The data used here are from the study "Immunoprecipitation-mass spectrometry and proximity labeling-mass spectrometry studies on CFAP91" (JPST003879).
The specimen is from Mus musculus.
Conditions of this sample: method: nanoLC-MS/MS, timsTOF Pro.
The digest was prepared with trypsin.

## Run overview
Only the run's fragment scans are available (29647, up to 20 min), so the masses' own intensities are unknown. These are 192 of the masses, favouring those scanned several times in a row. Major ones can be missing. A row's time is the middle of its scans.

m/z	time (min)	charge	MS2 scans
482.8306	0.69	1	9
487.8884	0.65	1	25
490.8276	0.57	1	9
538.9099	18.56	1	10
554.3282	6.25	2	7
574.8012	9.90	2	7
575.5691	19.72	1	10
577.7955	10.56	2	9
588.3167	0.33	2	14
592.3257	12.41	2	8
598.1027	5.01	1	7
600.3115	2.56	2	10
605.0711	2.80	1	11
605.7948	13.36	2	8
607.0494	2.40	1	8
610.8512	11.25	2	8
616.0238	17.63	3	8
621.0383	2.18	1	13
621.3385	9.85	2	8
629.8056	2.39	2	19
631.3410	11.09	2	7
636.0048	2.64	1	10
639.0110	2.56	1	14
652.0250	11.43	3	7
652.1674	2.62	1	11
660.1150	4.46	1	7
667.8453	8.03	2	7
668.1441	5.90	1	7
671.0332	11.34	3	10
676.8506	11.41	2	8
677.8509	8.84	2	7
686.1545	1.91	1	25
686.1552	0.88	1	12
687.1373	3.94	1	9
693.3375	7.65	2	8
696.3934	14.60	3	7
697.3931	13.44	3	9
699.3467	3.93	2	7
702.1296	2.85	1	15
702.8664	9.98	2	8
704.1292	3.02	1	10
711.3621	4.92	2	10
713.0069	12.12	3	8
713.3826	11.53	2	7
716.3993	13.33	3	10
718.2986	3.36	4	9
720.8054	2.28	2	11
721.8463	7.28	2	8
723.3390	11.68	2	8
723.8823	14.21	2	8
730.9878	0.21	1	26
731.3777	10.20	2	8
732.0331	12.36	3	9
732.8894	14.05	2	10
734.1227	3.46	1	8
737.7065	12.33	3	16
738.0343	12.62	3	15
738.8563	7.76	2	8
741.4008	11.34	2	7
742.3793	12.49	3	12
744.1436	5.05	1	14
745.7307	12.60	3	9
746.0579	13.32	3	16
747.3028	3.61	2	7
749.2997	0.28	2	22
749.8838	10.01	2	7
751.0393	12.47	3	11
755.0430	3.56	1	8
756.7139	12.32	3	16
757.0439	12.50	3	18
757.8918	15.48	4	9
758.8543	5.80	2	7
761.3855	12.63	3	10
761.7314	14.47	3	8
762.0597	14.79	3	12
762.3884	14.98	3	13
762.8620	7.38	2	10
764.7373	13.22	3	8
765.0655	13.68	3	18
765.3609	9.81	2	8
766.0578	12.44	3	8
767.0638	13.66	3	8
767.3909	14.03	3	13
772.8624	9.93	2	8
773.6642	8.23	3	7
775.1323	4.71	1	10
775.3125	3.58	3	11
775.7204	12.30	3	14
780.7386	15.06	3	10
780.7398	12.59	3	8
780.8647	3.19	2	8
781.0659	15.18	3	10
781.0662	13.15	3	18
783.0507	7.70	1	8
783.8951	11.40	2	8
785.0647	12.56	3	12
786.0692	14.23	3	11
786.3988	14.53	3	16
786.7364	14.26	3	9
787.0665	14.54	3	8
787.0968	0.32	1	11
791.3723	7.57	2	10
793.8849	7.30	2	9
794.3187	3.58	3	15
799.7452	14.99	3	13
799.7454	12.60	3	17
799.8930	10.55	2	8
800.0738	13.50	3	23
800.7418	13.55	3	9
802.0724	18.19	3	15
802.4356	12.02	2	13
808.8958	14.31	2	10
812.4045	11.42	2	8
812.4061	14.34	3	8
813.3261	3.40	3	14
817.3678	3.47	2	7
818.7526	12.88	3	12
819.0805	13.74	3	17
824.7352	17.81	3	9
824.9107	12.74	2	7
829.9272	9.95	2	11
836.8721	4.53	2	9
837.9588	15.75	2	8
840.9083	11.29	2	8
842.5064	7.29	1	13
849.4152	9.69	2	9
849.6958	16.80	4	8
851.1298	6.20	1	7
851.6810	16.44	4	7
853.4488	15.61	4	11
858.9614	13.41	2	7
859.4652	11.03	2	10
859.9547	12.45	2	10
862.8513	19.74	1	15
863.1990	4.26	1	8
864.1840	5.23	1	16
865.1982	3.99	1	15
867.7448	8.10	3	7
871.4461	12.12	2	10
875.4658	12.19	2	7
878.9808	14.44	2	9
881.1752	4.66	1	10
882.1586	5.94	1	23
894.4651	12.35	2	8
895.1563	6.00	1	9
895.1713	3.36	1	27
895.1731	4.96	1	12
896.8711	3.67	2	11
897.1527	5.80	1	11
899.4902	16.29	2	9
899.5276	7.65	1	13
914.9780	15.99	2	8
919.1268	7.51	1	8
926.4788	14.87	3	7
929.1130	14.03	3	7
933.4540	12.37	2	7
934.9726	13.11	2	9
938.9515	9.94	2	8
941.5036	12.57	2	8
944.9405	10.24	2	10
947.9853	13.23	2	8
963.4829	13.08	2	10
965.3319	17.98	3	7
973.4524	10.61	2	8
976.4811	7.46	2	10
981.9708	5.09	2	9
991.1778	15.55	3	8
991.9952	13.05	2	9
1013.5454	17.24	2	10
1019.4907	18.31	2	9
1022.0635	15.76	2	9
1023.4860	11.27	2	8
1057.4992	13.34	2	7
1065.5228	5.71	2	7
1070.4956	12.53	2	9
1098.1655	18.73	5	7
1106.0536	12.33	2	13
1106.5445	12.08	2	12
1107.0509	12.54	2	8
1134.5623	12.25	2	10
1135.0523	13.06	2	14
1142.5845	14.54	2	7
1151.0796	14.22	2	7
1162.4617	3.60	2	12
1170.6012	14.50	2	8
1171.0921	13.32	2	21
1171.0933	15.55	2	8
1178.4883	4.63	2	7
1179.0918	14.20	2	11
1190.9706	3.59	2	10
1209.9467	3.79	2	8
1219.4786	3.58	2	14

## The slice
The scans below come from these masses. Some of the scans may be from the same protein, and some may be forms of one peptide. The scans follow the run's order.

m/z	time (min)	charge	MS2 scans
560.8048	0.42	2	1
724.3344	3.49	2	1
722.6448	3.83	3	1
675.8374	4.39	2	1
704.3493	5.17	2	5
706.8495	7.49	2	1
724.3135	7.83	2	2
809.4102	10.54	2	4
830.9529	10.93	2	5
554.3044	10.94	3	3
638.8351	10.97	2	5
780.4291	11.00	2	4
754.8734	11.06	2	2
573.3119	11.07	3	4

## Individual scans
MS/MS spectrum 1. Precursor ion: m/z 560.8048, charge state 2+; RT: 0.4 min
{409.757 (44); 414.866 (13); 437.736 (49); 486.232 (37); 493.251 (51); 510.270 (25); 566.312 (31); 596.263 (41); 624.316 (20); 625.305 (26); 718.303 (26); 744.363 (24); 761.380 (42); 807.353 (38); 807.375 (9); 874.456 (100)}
Assigned peaks: y4 = 510.270, y5 = 624.316, y6 = 761.380, y7 = 874.456, y7²⁺ = 437.736, y4-NH3 = 493.251, y6-NH3 = 744.363
Suggested sequence: VFIHNPHTR, probability 0.99
Protein: BBSome complex member BBS2 (Bbs2, Q9CWF6)

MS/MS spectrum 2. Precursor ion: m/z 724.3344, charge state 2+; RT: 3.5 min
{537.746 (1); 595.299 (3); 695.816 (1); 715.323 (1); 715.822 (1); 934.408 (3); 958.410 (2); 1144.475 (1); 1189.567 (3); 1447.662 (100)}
Assigned peaks: y8 = 934.408, y10 = 1189.567, y10²⁺ = 595.299, b8 = 958.410, prec-H2O²⁺ = 715.323, prec-NH3²⁺ = 715.822, prec = 1447.662
Suggested sequence: EEVRGEEESEVR, probability 0.85; or another sequence or form, probability 0.15
Protein: Cilia- and flagella-associated protein 251 (Cfap251, E9Q743)

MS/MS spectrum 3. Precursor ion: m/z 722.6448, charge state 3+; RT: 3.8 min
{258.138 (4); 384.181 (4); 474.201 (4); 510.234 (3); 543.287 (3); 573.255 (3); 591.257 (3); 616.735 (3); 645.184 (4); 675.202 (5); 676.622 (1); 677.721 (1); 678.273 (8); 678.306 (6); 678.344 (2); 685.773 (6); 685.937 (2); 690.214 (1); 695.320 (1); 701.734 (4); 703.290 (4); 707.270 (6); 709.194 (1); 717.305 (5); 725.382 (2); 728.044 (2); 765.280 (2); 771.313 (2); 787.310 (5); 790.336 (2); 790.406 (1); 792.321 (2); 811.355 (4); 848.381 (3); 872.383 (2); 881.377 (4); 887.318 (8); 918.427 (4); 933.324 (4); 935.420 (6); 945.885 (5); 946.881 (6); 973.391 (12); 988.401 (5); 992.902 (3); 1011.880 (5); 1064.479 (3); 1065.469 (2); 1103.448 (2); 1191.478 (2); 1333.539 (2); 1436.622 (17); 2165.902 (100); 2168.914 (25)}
Assigned peaks: y5 = 591.257, y6 = 678.306, y8 = 935.420, y9 = 1064.479, y12 = 1436.622, b7 = 787.310, b8 = 973.391, b15²⁺ = 881.377, b16²⁺ = 945.885, y5-H2O = 573.255, prec = 2165.902
Suggested sequence: GREEEEGWEEEKSGEEEK, probability 0.99
Protein: Cilia- and flagella-associated protein 251 (Cfap251, E9Q743)

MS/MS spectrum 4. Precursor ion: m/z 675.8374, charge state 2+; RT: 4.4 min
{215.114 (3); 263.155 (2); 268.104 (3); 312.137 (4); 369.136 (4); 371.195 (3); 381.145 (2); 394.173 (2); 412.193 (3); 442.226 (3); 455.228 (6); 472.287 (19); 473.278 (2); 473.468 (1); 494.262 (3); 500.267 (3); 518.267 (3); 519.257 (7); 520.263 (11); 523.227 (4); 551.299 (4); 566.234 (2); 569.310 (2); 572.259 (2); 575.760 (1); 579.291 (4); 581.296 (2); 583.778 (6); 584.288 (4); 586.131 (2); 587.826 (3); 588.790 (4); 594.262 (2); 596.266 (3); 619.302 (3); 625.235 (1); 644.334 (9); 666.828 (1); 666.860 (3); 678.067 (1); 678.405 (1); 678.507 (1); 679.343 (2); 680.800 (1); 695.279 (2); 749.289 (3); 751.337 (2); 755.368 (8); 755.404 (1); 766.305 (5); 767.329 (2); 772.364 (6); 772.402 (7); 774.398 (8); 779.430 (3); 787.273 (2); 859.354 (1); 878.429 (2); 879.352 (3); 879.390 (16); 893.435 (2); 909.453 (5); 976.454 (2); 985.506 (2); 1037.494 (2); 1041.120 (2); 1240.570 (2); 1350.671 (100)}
Assigned peaks: y4 = 472.287, y6 = 644.334, y7 = 772.402, y8 = 909.453, y8²⁺ = 455.228, y10 = 1037.494, y10²⁺ = 519.257, y11²⁺ = 583.778, y12²⁺ = 619.302, b4 = 371.195, b5 = 442.226, b6 = 579.291, b9 = 879.390, b10 = 976.454, b12²⁺ = 588.790, y5-H2O = 569.310, y7-NH3 = 755.368, prec-H2O²⁺ = 666.828, prec = 1350.671
Suggested sequence: IAEGAHQGDPLSR, probability 0.99
Protein: N-acetyl-D-glucosamine kinase (Nagk, Q9QZ08)

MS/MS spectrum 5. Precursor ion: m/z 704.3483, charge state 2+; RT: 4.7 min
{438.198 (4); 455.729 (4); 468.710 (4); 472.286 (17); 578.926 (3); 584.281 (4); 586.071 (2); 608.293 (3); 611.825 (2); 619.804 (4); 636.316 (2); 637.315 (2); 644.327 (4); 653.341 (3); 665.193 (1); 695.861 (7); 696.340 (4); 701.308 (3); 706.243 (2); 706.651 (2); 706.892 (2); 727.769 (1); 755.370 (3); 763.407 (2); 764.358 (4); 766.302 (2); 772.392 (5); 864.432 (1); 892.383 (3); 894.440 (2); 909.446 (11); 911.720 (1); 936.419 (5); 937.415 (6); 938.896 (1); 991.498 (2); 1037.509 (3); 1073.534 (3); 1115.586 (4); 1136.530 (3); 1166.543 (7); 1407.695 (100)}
Against scan 4, the neutral mass is about 57.02 Da heavier. The peaks in common include that scan's y4, y6, y7, y8 and y10. Shifted by that mass: that scan's b6 to 636.316, b9 to 936.419.
Assigned peaks: y4 = 472.286, y6 = 644.327, y7 = 772.392, y8 = 909.446, y10 = 1037.509, y11 = 1166.543, b6 = 636.316, b7 = 764.358, b9 = 936.419, b9²⁺ = 468.710, y7-NH3 = 755.370, b12-H2O²⁺ = 608.293, prec = 1407.695
Suggested sequence: (cam)-IAEGAHQGDPLSR, probability 0.70; or another sequence or form, probability 0.30
Protein: N-acetyl-D-glucosamine kinase (Nagk, Q9QZ08), if the peptide is right

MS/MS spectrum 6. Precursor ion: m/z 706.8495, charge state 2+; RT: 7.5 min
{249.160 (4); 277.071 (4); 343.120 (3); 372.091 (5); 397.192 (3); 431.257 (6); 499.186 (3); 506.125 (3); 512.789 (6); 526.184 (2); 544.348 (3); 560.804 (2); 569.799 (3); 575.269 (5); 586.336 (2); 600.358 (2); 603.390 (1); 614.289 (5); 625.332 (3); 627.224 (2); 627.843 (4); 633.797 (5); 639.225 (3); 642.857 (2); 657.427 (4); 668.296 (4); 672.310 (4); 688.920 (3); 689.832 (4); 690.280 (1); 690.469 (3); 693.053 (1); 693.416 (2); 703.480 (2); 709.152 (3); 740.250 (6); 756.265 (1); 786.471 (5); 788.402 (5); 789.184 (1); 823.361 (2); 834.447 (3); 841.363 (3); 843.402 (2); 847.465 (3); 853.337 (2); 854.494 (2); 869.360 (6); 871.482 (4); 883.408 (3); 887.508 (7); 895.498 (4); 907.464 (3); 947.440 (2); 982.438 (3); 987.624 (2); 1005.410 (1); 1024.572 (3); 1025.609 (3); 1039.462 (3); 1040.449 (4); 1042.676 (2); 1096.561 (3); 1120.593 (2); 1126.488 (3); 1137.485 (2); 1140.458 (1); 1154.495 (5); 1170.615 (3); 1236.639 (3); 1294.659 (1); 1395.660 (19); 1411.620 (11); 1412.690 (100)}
Assigned peaks: y4 = 431.257, y5 = 544.348, y6 = 657.427, y7 = 786.471, y8 = 887.508, y9 = 1024.572, y9²⁺ = 512.789, b4 = 526.184, b5 = 627.224, b6 = 756.265, b7 = 869.360, b8 = 982.438, b9 = 1039.462, b11²⁺ = 633.797, y10-H2O = 1120.593, y10-H2O²⁺ = 560.804, b3-NH3 = 372.091, a7 = 841.363, prec = 1412.690
Suggested sequence: C(cam)NNHTELLGNLK, probability 0.99
Protein: BBSome complex member BBS2 (Bbs2, Q9CWF6)

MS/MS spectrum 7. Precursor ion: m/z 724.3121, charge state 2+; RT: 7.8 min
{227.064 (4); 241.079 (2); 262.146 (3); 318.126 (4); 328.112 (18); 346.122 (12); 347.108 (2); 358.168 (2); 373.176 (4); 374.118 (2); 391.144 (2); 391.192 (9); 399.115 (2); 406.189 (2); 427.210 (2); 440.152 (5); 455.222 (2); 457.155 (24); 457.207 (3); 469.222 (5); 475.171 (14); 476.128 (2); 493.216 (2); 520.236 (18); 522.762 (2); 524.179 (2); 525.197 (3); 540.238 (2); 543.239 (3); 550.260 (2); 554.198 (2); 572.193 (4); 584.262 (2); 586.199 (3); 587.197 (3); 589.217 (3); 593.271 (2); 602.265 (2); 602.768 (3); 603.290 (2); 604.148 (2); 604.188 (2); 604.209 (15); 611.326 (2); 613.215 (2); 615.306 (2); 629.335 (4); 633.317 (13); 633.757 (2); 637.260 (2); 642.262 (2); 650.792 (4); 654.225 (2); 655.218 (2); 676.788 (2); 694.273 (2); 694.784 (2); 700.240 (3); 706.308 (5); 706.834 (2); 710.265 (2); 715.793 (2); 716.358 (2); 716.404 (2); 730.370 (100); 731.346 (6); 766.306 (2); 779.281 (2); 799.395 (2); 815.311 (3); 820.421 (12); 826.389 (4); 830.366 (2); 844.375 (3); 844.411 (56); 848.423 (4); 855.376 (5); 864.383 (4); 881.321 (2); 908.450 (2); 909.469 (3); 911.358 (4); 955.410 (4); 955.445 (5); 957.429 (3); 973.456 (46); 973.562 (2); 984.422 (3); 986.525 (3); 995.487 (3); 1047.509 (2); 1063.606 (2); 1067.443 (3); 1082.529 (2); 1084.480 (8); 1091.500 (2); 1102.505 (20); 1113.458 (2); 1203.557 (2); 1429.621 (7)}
Assigned peaks: y2 = 262.146, y3 = 391.192, y4 = 520.236, y5 = 633.317, y6 = 730.370, y7 = 844.411, y8 = 973.456, y9 = 1102.505, y10 = 1203.557, b3 = 346.122, b4 = 475.171, b5 = 604.209, b7 = 815.311, y3-H2O = 373.176, y5-H2O = 615.306, y8-H2O = 955.445, y9-H2O = 1084.480, y9-NH3²⁺ = 543.239, y10-H2O²⁺ = 593.271, y11-H2O²⁺ = 650.792, b2-H2O = 227.064, b3-H2O = 328.112, b4-H2O = 457.155, b5-H2O = 586.199, b6-H2O = 700.240, b8-NH3 = 911.358, a3 = 318.126, prec-NH3²⁺ = 715.793
Suggested sequence: (ac)-SDTEENPLEESR, probability 0.99
Protein: Cilia- and flagella-associated protein 251 (Cfap251, E9Q743)

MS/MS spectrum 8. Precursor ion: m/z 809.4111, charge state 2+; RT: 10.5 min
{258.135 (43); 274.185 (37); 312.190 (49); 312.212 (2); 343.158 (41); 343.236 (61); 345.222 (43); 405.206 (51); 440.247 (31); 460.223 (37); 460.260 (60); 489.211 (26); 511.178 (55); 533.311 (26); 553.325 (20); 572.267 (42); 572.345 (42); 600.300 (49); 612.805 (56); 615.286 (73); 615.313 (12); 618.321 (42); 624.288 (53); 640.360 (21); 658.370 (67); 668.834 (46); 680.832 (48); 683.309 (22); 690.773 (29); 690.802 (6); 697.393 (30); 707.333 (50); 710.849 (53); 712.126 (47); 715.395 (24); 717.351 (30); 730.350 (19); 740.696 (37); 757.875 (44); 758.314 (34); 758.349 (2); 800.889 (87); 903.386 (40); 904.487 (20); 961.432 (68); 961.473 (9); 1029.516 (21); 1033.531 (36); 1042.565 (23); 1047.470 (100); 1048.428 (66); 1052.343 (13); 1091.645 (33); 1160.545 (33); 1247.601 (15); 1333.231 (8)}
Assigned peaks: y2 = 274.185, y3 = 345.222, y4 = 460.260, y6 = 717.351, y10 = 1047.470, y11 = 1160.545, y12 = 1247.601, y12²⁺ = 624.288, y13²⁺ = 680.832, b7 = 658.370, b8 = 715.395, b11 = 1029.516, y5-NH3 = 572.267, y12-H2O²⁺ = 615.286, b5-H2O = 440.247, b6-H2O = 553.325, b7-H2O = 640.360, b8-H2O = 697.393, prec-NH3²⁺ = 800.889
Suggested sequence: SLGLSLSGGEQEDAVR, probability 0.99
Protein: N-acetyl-D-glucosamine kinase (Nagk, Q9QZ08)

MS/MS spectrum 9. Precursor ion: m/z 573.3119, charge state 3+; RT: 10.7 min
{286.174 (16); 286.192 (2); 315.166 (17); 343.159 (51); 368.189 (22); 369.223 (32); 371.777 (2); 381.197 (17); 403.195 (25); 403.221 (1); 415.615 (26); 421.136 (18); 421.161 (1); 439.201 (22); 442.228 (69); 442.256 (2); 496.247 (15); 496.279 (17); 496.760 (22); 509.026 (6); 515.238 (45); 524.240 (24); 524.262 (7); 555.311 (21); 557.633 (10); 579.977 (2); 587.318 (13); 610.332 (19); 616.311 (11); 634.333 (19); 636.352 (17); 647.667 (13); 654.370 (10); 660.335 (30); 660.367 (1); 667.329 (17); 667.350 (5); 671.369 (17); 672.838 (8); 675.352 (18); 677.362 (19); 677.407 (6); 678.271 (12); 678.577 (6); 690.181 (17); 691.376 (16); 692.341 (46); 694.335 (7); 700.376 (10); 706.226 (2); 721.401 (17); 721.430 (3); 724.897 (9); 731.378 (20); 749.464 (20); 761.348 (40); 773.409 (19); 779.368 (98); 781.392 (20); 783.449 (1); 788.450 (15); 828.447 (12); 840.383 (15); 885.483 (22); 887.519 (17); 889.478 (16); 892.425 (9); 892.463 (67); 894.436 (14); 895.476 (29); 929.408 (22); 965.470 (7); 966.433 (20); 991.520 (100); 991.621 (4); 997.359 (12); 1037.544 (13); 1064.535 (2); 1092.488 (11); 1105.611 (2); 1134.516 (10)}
Assigned peaks: y3 = 369.223, y5 = 692.341, y6 = 779.368, y7 = 892.463, y8 = 991.520, y8²⁺ = 496.279, y11²⁺ = 667.350, y13²⁺ = 773.409, b3 = 286.174, b12²⁺ = 675.352, y6-H2O = 761.348, int(DNI) = 343.159, int(LVDN) = 442.228, int(ISH(cam)E) = 524.240
Suggested sequence: TALVDNIVISH(cam)EPPR, probability 0.55; or TALVDNIVISHE(cam)PPR, probability 0.20; or another sequence or form, probability 0.25
The doubt is over which residue is modified.
Protein: Cilia- and flagella-associated protein 251 (Cfap251, E9Q743), if the peptide is right

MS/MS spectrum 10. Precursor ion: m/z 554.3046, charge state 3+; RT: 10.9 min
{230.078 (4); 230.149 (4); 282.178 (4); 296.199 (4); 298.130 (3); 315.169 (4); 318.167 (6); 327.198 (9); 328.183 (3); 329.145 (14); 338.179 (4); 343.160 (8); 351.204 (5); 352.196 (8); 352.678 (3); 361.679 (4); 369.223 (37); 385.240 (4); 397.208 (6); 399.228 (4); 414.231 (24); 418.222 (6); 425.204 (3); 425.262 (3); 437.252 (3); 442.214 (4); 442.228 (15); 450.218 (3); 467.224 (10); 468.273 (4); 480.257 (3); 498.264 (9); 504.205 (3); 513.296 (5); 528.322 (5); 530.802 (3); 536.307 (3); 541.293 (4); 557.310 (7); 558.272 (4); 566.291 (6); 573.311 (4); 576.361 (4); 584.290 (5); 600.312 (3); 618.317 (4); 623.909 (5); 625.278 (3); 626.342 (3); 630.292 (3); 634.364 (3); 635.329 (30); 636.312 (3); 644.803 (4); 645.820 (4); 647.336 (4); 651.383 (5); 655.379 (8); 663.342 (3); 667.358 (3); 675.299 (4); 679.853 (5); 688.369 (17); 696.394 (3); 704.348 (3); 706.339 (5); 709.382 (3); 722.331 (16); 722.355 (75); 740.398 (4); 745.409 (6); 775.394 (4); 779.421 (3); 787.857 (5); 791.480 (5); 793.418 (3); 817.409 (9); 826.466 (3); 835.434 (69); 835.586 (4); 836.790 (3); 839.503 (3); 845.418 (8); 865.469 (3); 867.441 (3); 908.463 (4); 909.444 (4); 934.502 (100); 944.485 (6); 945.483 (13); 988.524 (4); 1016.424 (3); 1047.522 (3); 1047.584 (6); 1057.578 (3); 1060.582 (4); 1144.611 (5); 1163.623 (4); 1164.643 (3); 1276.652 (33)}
Assigned peaks: y3 = 369.223, y4 = 498.264, y5 = 635.329, y5²⁺ = 318.167, y6 = 722.355, y6²⁺ = 361.679, y7 = 835.434, y7²⁺ = 418.222, y8 = 934.502, y9 = 1047.584, y11 = 1276.652, y12²⁺ = 688.369, b4 = 385.240, b8 = 826.466, b11 = 1163.623, y3-NH3 = 352.196, y4-H2O = 480.257, y6-H2O = 704.348, y6-H2O²⁺ = 352.678, y10-NH3 = 1144.611, y12-NH3²⁺ = 679.853, b7-H2O = 709.382, b11-H2O²⁺ = 573.311, int(NIV) = 327.198, int(LVD) = 328.183, int(VDN) = 329.145, int(ISH) = 338.179, int(DNI) = 343.160, int(LVDN) = 442.228, int(ISHE) = 467.224
Suggested sequence: TALVDNIVISHEPPR, probability 0.99
Protein: Cilia- and flagella-associated protein 251 (Cfap251, E9Q743)

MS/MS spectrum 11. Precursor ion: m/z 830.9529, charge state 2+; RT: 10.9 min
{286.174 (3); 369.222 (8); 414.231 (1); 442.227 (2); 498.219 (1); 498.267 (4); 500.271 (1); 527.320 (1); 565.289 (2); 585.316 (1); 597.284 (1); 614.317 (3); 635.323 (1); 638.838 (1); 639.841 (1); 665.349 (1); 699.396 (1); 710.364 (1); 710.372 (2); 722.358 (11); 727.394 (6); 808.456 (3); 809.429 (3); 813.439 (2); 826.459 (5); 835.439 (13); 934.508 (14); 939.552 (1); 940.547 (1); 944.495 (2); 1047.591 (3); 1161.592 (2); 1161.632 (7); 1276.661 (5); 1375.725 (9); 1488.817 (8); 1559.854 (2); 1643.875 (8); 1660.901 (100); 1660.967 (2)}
The same neutral mass as scan 10, at another charge and at about the same time. The peaks in common include that scan's y3, y4, y5, y6, y7, y8, y9 and y11.
Assigned peaks: y3 = 369.222, y4 = 498.267, y5 = 635.323, y6 = 722.358, y7 = 835.439, y8 = 934.508, y9 = 1047.591, y10 = 1161.632, y11 = 1276.661, y11²⁺ = 638.838, y12 = 1375.725, y13 = 1488.817, y14 = 1559.854, b3 = 286.174, b5 = 500.271, b6 = 614.317, b7 = 727.394, b8 = 826.459, b9 = 939.552, b6-NH3 = 597.284, b7-NH3 = 710.372, b8-H2O = 808.456, b8-NH3 = 809.429, prec = 1660.901, int(LVDN) = 442.227, b9 iso1 = 940.547
Suggested sequence: TALVDNIVISHEPPR, probability 0.99
Protein: Cilia- and flagella-associated protein 251 (Cfap251, E9Q743)

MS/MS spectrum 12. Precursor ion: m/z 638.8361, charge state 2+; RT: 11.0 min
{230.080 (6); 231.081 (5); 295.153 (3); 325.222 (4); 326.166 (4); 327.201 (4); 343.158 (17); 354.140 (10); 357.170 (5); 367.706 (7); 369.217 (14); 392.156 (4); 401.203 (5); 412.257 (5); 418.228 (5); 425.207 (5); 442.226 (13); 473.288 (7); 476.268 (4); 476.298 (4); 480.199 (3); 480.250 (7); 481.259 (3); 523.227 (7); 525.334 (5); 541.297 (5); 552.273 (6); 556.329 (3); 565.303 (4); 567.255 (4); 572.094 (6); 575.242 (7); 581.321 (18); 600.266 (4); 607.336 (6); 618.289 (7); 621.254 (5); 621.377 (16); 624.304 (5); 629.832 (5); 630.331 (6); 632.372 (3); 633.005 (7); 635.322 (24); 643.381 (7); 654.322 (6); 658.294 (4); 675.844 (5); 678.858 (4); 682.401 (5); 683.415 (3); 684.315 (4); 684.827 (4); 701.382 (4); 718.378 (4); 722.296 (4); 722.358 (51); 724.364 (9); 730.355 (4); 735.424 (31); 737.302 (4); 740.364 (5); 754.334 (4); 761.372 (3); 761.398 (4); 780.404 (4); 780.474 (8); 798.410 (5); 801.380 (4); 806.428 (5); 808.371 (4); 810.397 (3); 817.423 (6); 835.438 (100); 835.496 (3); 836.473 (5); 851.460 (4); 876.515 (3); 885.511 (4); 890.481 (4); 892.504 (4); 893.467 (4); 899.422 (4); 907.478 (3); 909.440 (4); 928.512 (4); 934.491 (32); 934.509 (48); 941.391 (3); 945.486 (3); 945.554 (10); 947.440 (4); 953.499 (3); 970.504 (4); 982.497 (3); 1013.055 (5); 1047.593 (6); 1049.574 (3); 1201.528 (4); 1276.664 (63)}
Relative to scan 11, the neutral mass is about 384.23 Da lighter. The peaks in common include scan 11's y3, y5, y6, y7, y8 and y9. Moved by the same mass: that scan's b6 to 230.080 (b2 here), b7 to 343.158 (b3 here), b8 to 442.226 (b4 here).
Assigned peaks: y3 = 369.217, y5 = 635.322, y6 = 722.358, y7 = 835.438, y7²⁺ = 418.228, y8 = 934.509, y9 = 1047.593, y10²⁺ = 581.321, b2 = 230.080, b3 = 343.158, b4 = 442.226, y4-H2O = 480.250, y5-NH3 = 618.289, y7-H2O = 817.423, b4-NH3 = 425.207, b7-H2O = 761.398, prec-H2O²⁺ = 629.832, prec-NH3²⁺ = 630.331, prec = 1276.664, int(NIV) = 327.201, int(SHE) = 354.140
Suggested sequence: DNIVISHEPPR, probability 0.99
Protein: Cilia- and flagella-associated protein 251 (Cfap251, E9Q743)

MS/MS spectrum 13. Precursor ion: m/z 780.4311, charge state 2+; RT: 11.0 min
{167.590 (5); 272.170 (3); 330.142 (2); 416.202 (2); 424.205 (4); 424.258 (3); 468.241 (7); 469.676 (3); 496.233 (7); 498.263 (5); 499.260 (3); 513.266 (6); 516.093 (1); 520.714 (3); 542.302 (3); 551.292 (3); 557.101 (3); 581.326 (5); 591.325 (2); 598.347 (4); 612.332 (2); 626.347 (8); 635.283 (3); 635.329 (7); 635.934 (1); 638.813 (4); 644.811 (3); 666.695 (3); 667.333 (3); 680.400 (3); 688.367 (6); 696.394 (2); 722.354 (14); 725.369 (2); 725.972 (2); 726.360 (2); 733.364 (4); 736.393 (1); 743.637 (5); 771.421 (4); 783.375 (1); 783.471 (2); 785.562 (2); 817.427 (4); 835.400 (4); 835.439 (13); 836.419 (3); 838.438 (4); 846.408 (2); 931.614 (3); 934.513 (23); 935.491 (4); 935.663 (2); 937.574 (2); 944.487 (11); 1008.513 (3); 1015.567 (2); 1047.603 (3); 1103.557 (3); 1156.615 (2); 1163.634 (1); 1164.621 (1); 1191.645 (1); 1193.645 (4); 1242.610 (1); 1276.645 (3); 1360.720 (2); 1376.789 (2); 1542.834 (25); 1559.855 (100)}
Compared with scan 11, this peptide measures about 101.04 Da lighter. Shared peaks include that scan's y4, y5, y6, y7, y8, y9 and y11. Shifted by that mass: that scan's b6 to 513.266 (b5 here), b7 to 626.347 (b6 here).
Assigned peaks: y2 = 272.170, y4 = 498.263, y5 = 635.329, y6 = 722.354, y7 = 835.439, y8 = 934.513, y9 = 1047.603, y10²⁺ = 581.326, y11 = 1276.645, y12²⁺ = 688.367, b5 = 513.266, b6 = 626.347, b11 = 1191.645, y7-H2O = 817.427, y13-NH3²⁺ = 736.393, b5-NH3 = 496.233, a11 = 1163.634, prec-H2O²⁺ = 771.421, prec = 1559.855
Suggested sequence: ALVDNIVISHEPPR, probability 0.99
Protein: Cilia- and flagella-associated protein 251 (Cfap251, E9Q743)

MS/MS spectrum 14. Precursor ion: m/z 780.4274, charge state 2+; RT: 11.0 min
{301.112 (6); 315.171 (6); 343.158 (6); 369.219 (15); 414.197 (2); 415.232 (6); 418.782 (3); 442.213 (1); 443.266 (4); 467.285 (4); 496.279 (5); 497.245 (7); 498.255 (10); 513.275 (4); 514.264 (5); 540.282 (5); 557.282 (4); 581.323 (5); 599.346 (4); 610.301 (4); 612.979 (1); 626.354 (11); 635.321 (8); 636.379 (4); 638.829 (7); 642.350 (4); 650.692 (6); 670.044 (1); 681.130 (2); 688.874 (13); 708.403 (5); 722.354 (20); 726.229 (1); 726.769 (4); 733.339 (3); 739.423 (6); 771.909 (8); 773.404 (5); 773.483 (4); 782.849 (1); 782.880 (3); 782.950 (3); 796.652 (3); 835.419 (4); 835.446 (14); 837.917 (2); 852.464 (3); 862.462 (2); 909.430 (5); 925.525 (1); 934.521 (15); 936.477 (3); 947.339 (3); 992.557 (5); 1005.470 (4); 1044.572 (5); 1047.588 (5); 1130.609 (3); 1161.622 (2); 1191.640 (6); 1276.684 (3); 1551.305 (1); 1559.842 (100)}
The same precursor as scan 13 and at about the same time. The peaks in common include that scan's b6, b11, y5, y6, y7, y8, y9 and y10²⁺.
Assigned peaks: y3 = 369.219, y5 = 635.321, y6 = 722.354, y7 = 835.446, y8 = 934.521, y9 = 1047.588, y10 = 1161.622, y10²⁺ = 581.323, y11 = 1276.684, y11²⁺ = 638.829, b5 = 513.275, b6 = 626.354, b9 = 925.525, b11 = 1191.640, b7-NH3 = 708.403, b10-H2O = 1044.572, prec-NH3²⁺ = 771.909, prec = 1559.842, int(DNI) = 343.158
Suggested sequence: ALVDNIVISHEPPR, probability 0.99
Protein: Cilia- and flagella-associated protein 251 (Cfap251, E9Q743)

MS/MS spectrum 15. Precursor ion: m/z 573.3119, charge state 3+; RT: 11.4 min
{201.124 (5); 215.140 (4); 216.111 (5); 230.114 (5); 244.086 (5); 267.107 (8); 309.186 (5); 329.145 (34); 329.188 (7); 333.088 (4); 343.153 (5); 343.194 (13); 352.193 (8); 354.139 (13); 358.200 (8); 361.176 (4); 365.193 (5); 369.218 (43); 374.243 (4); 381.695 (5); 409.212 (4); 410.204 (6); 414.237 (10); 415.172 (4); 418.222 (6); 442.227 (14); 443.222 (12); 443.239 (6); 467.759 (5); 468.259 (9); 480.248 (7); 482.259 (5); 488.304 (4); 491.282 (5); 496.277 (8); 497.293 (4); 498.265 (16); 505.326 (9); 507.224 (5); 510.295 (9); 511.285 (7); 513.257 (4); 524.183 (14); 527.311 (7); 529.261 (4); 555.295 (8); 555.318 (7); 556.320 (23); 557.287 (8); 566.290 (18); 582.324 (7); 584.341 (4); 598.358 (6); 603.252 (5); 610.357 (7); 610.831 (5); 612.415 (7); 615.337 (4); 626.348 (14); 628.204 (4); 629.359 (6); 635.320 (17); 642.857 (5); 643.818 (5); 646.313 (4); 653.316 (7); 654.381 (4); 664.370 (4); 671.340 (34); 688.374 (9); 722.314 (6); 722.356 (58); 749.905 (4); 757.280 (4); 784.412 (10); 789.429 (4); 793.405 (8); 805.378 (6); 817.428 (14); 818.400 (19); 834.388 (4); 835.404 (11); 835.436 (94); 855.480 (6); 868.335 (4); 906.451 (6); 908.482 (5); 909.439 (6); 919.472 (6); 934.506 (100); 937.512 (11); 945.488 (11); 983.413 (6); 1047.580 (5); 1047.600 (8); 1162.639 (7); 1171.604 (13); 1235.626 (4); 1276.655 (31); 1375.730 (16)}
Relative to scan 10, this peptide measures about 57.02 Da heavier. The peaks in common include that scan's y5, y6, y7, y7²⁺, y8, y9, y11 and y12²⁺.
Assigned peaks: y3 = 369.218, y4 = 498.265, y5 = 635.320, y6 = 722.356, y7 = 835.436, y7²⁺ = 418.222, y8 = 934.506, y8²⁺ = 467.759, y9 = 1047.600, y11 = 1276.655, y12 = 1375.730, y12²⁺ = 688.374, b2 = 230.114, b3 = 343.194, b5 = 557.287, b6 = 671.340, b7 = 784.412, b11²⁺ = 610.831, y3-NH3 = 352.193, y4-H2O = 480.248, y7-H2O = 817.428, y7-NH3 = 818.400, y7-H2O²⁺ = 409.212, b6-H2O = 653.316, int(IS) = 201.124, int(HE) = 267.107, int(VDN) = 329.145, int(SHE) = 354.139, int(LVDN) = 442.227
Suggested sequence: (cam)-TALVDNIVISHEPPR, probability 0.65; or another sequence or form, probability 0.35
Protein: Cilia- and flagella-associated protein 251 (Cfap251, E9Q743), if the peptide is right

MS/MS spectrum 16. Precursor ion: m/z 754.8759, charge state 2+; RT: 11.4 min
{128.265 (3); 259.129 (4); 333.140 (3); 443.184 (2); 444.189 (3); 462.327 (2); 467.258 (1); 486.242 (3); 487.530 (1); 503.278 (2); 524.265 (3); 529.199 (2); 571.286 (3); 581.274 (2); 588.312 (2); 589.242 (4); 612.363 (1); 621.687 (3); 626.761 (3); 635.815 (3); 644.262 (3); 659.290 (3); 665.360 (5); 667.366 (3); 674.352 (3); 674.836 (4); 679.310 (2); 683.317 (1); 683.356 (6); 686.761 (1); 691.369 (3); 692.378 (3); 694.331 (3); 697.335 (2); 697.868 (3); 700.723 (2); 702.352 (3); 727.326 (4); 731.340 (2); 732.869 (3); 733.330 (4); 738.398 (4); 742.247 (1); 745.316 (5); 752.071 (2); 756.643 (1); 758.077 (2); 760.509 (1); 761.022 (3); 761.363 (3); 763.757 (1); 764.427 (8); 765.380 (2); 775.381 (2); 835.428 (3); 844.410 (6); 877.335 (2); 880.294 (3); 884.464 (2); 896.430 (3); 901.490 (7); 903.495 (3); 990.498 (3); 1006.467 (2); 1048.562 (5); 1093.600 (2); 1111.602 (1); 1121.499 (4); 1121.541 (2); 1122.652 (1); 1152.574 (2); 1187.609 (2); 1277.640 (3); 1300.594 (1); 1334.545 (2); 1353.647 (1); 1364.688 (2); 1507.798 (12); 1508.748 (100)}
Assigned peaks: y5 = 665.360, y6 = 764.427, y7 = 901.490, y8 = 1048.562, y10 = 1277.640, y11 = 1364.688, b3 = 333.140, b6 = 745.316, b7 = 844.410, y7-NH3 = 884.464, b4-H2O = 443.184, b6-H2O = 727.326, prec = 1508.748
Suggested sequence: (cam)-SSTQFHVFELTR, probability 0.85; or another sequence or form, probability 0.15
Protein: BBSome complex member BBS2 (Bbs2, Q9CWF6)

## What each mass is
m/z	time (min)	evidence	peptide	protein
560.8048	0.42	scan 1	VFIHNPHTR	Bbs2
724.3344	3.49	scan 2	EEVRGEEESEVR	Cfap251
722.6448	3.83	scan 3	GREEEEGWEEEKSGEEEK	Cfap251
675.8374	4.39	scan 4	IAEGAHQGDPLSR	Nagk
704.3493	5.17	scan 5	(cam)-IAEGAHQGDPLSR (uncertain)	Nagk, if the peptide is right
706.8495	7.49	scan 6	C(cam)NNHTELLGNLK	Bbs2
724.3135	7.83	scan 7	(ac)-SDTEENPLEESR	Cfap251
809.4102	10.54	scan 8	SLGLSLSGGEQEDAVR	Nagk
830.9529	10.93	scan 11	TALVDNIVISHEPPR	Cfap251
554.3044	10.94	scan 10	TALVDNIVISHEPPR	Cfap251
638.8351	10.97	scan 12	DNIVISHEPPR	Cfap251
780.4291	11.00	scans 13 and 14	ALVDNIVISHEPPR	Cfap251
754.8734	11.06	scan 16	(cam)-SSTQFHVFELTR	Bbs2
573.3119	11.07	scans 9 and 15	(cam)-TALVDNIVISHEPPR (uncertain)	Cfap251, if the peptide is right

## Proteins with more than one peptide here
- Scans 1, 6 and 16: 3 peptides of BBSome complex member BBS2 (Bbs2, Q9CWF6). These scans cover residues 40-48, 465-476 and 662-673 of its 721 residues.
- Scans 2, 3, 7, 10, 11, 12, 13 and 14: 6 peptides of Cilia- and flagella-associated protein 251 (Cfap251, E9Q743). These scans cover residues 2-13, 197-226 and 299-313 of its 1299 residues. Scans 9 and 15 may belong here too.
- Scans 4 and 8: 2 peptides of N-acetyl-D-glucosamine kinase (Nagk, Q9QZ08). These scans cover residues 70-85 and 220-232 of its 343 residues. Scan 5 may belong here too.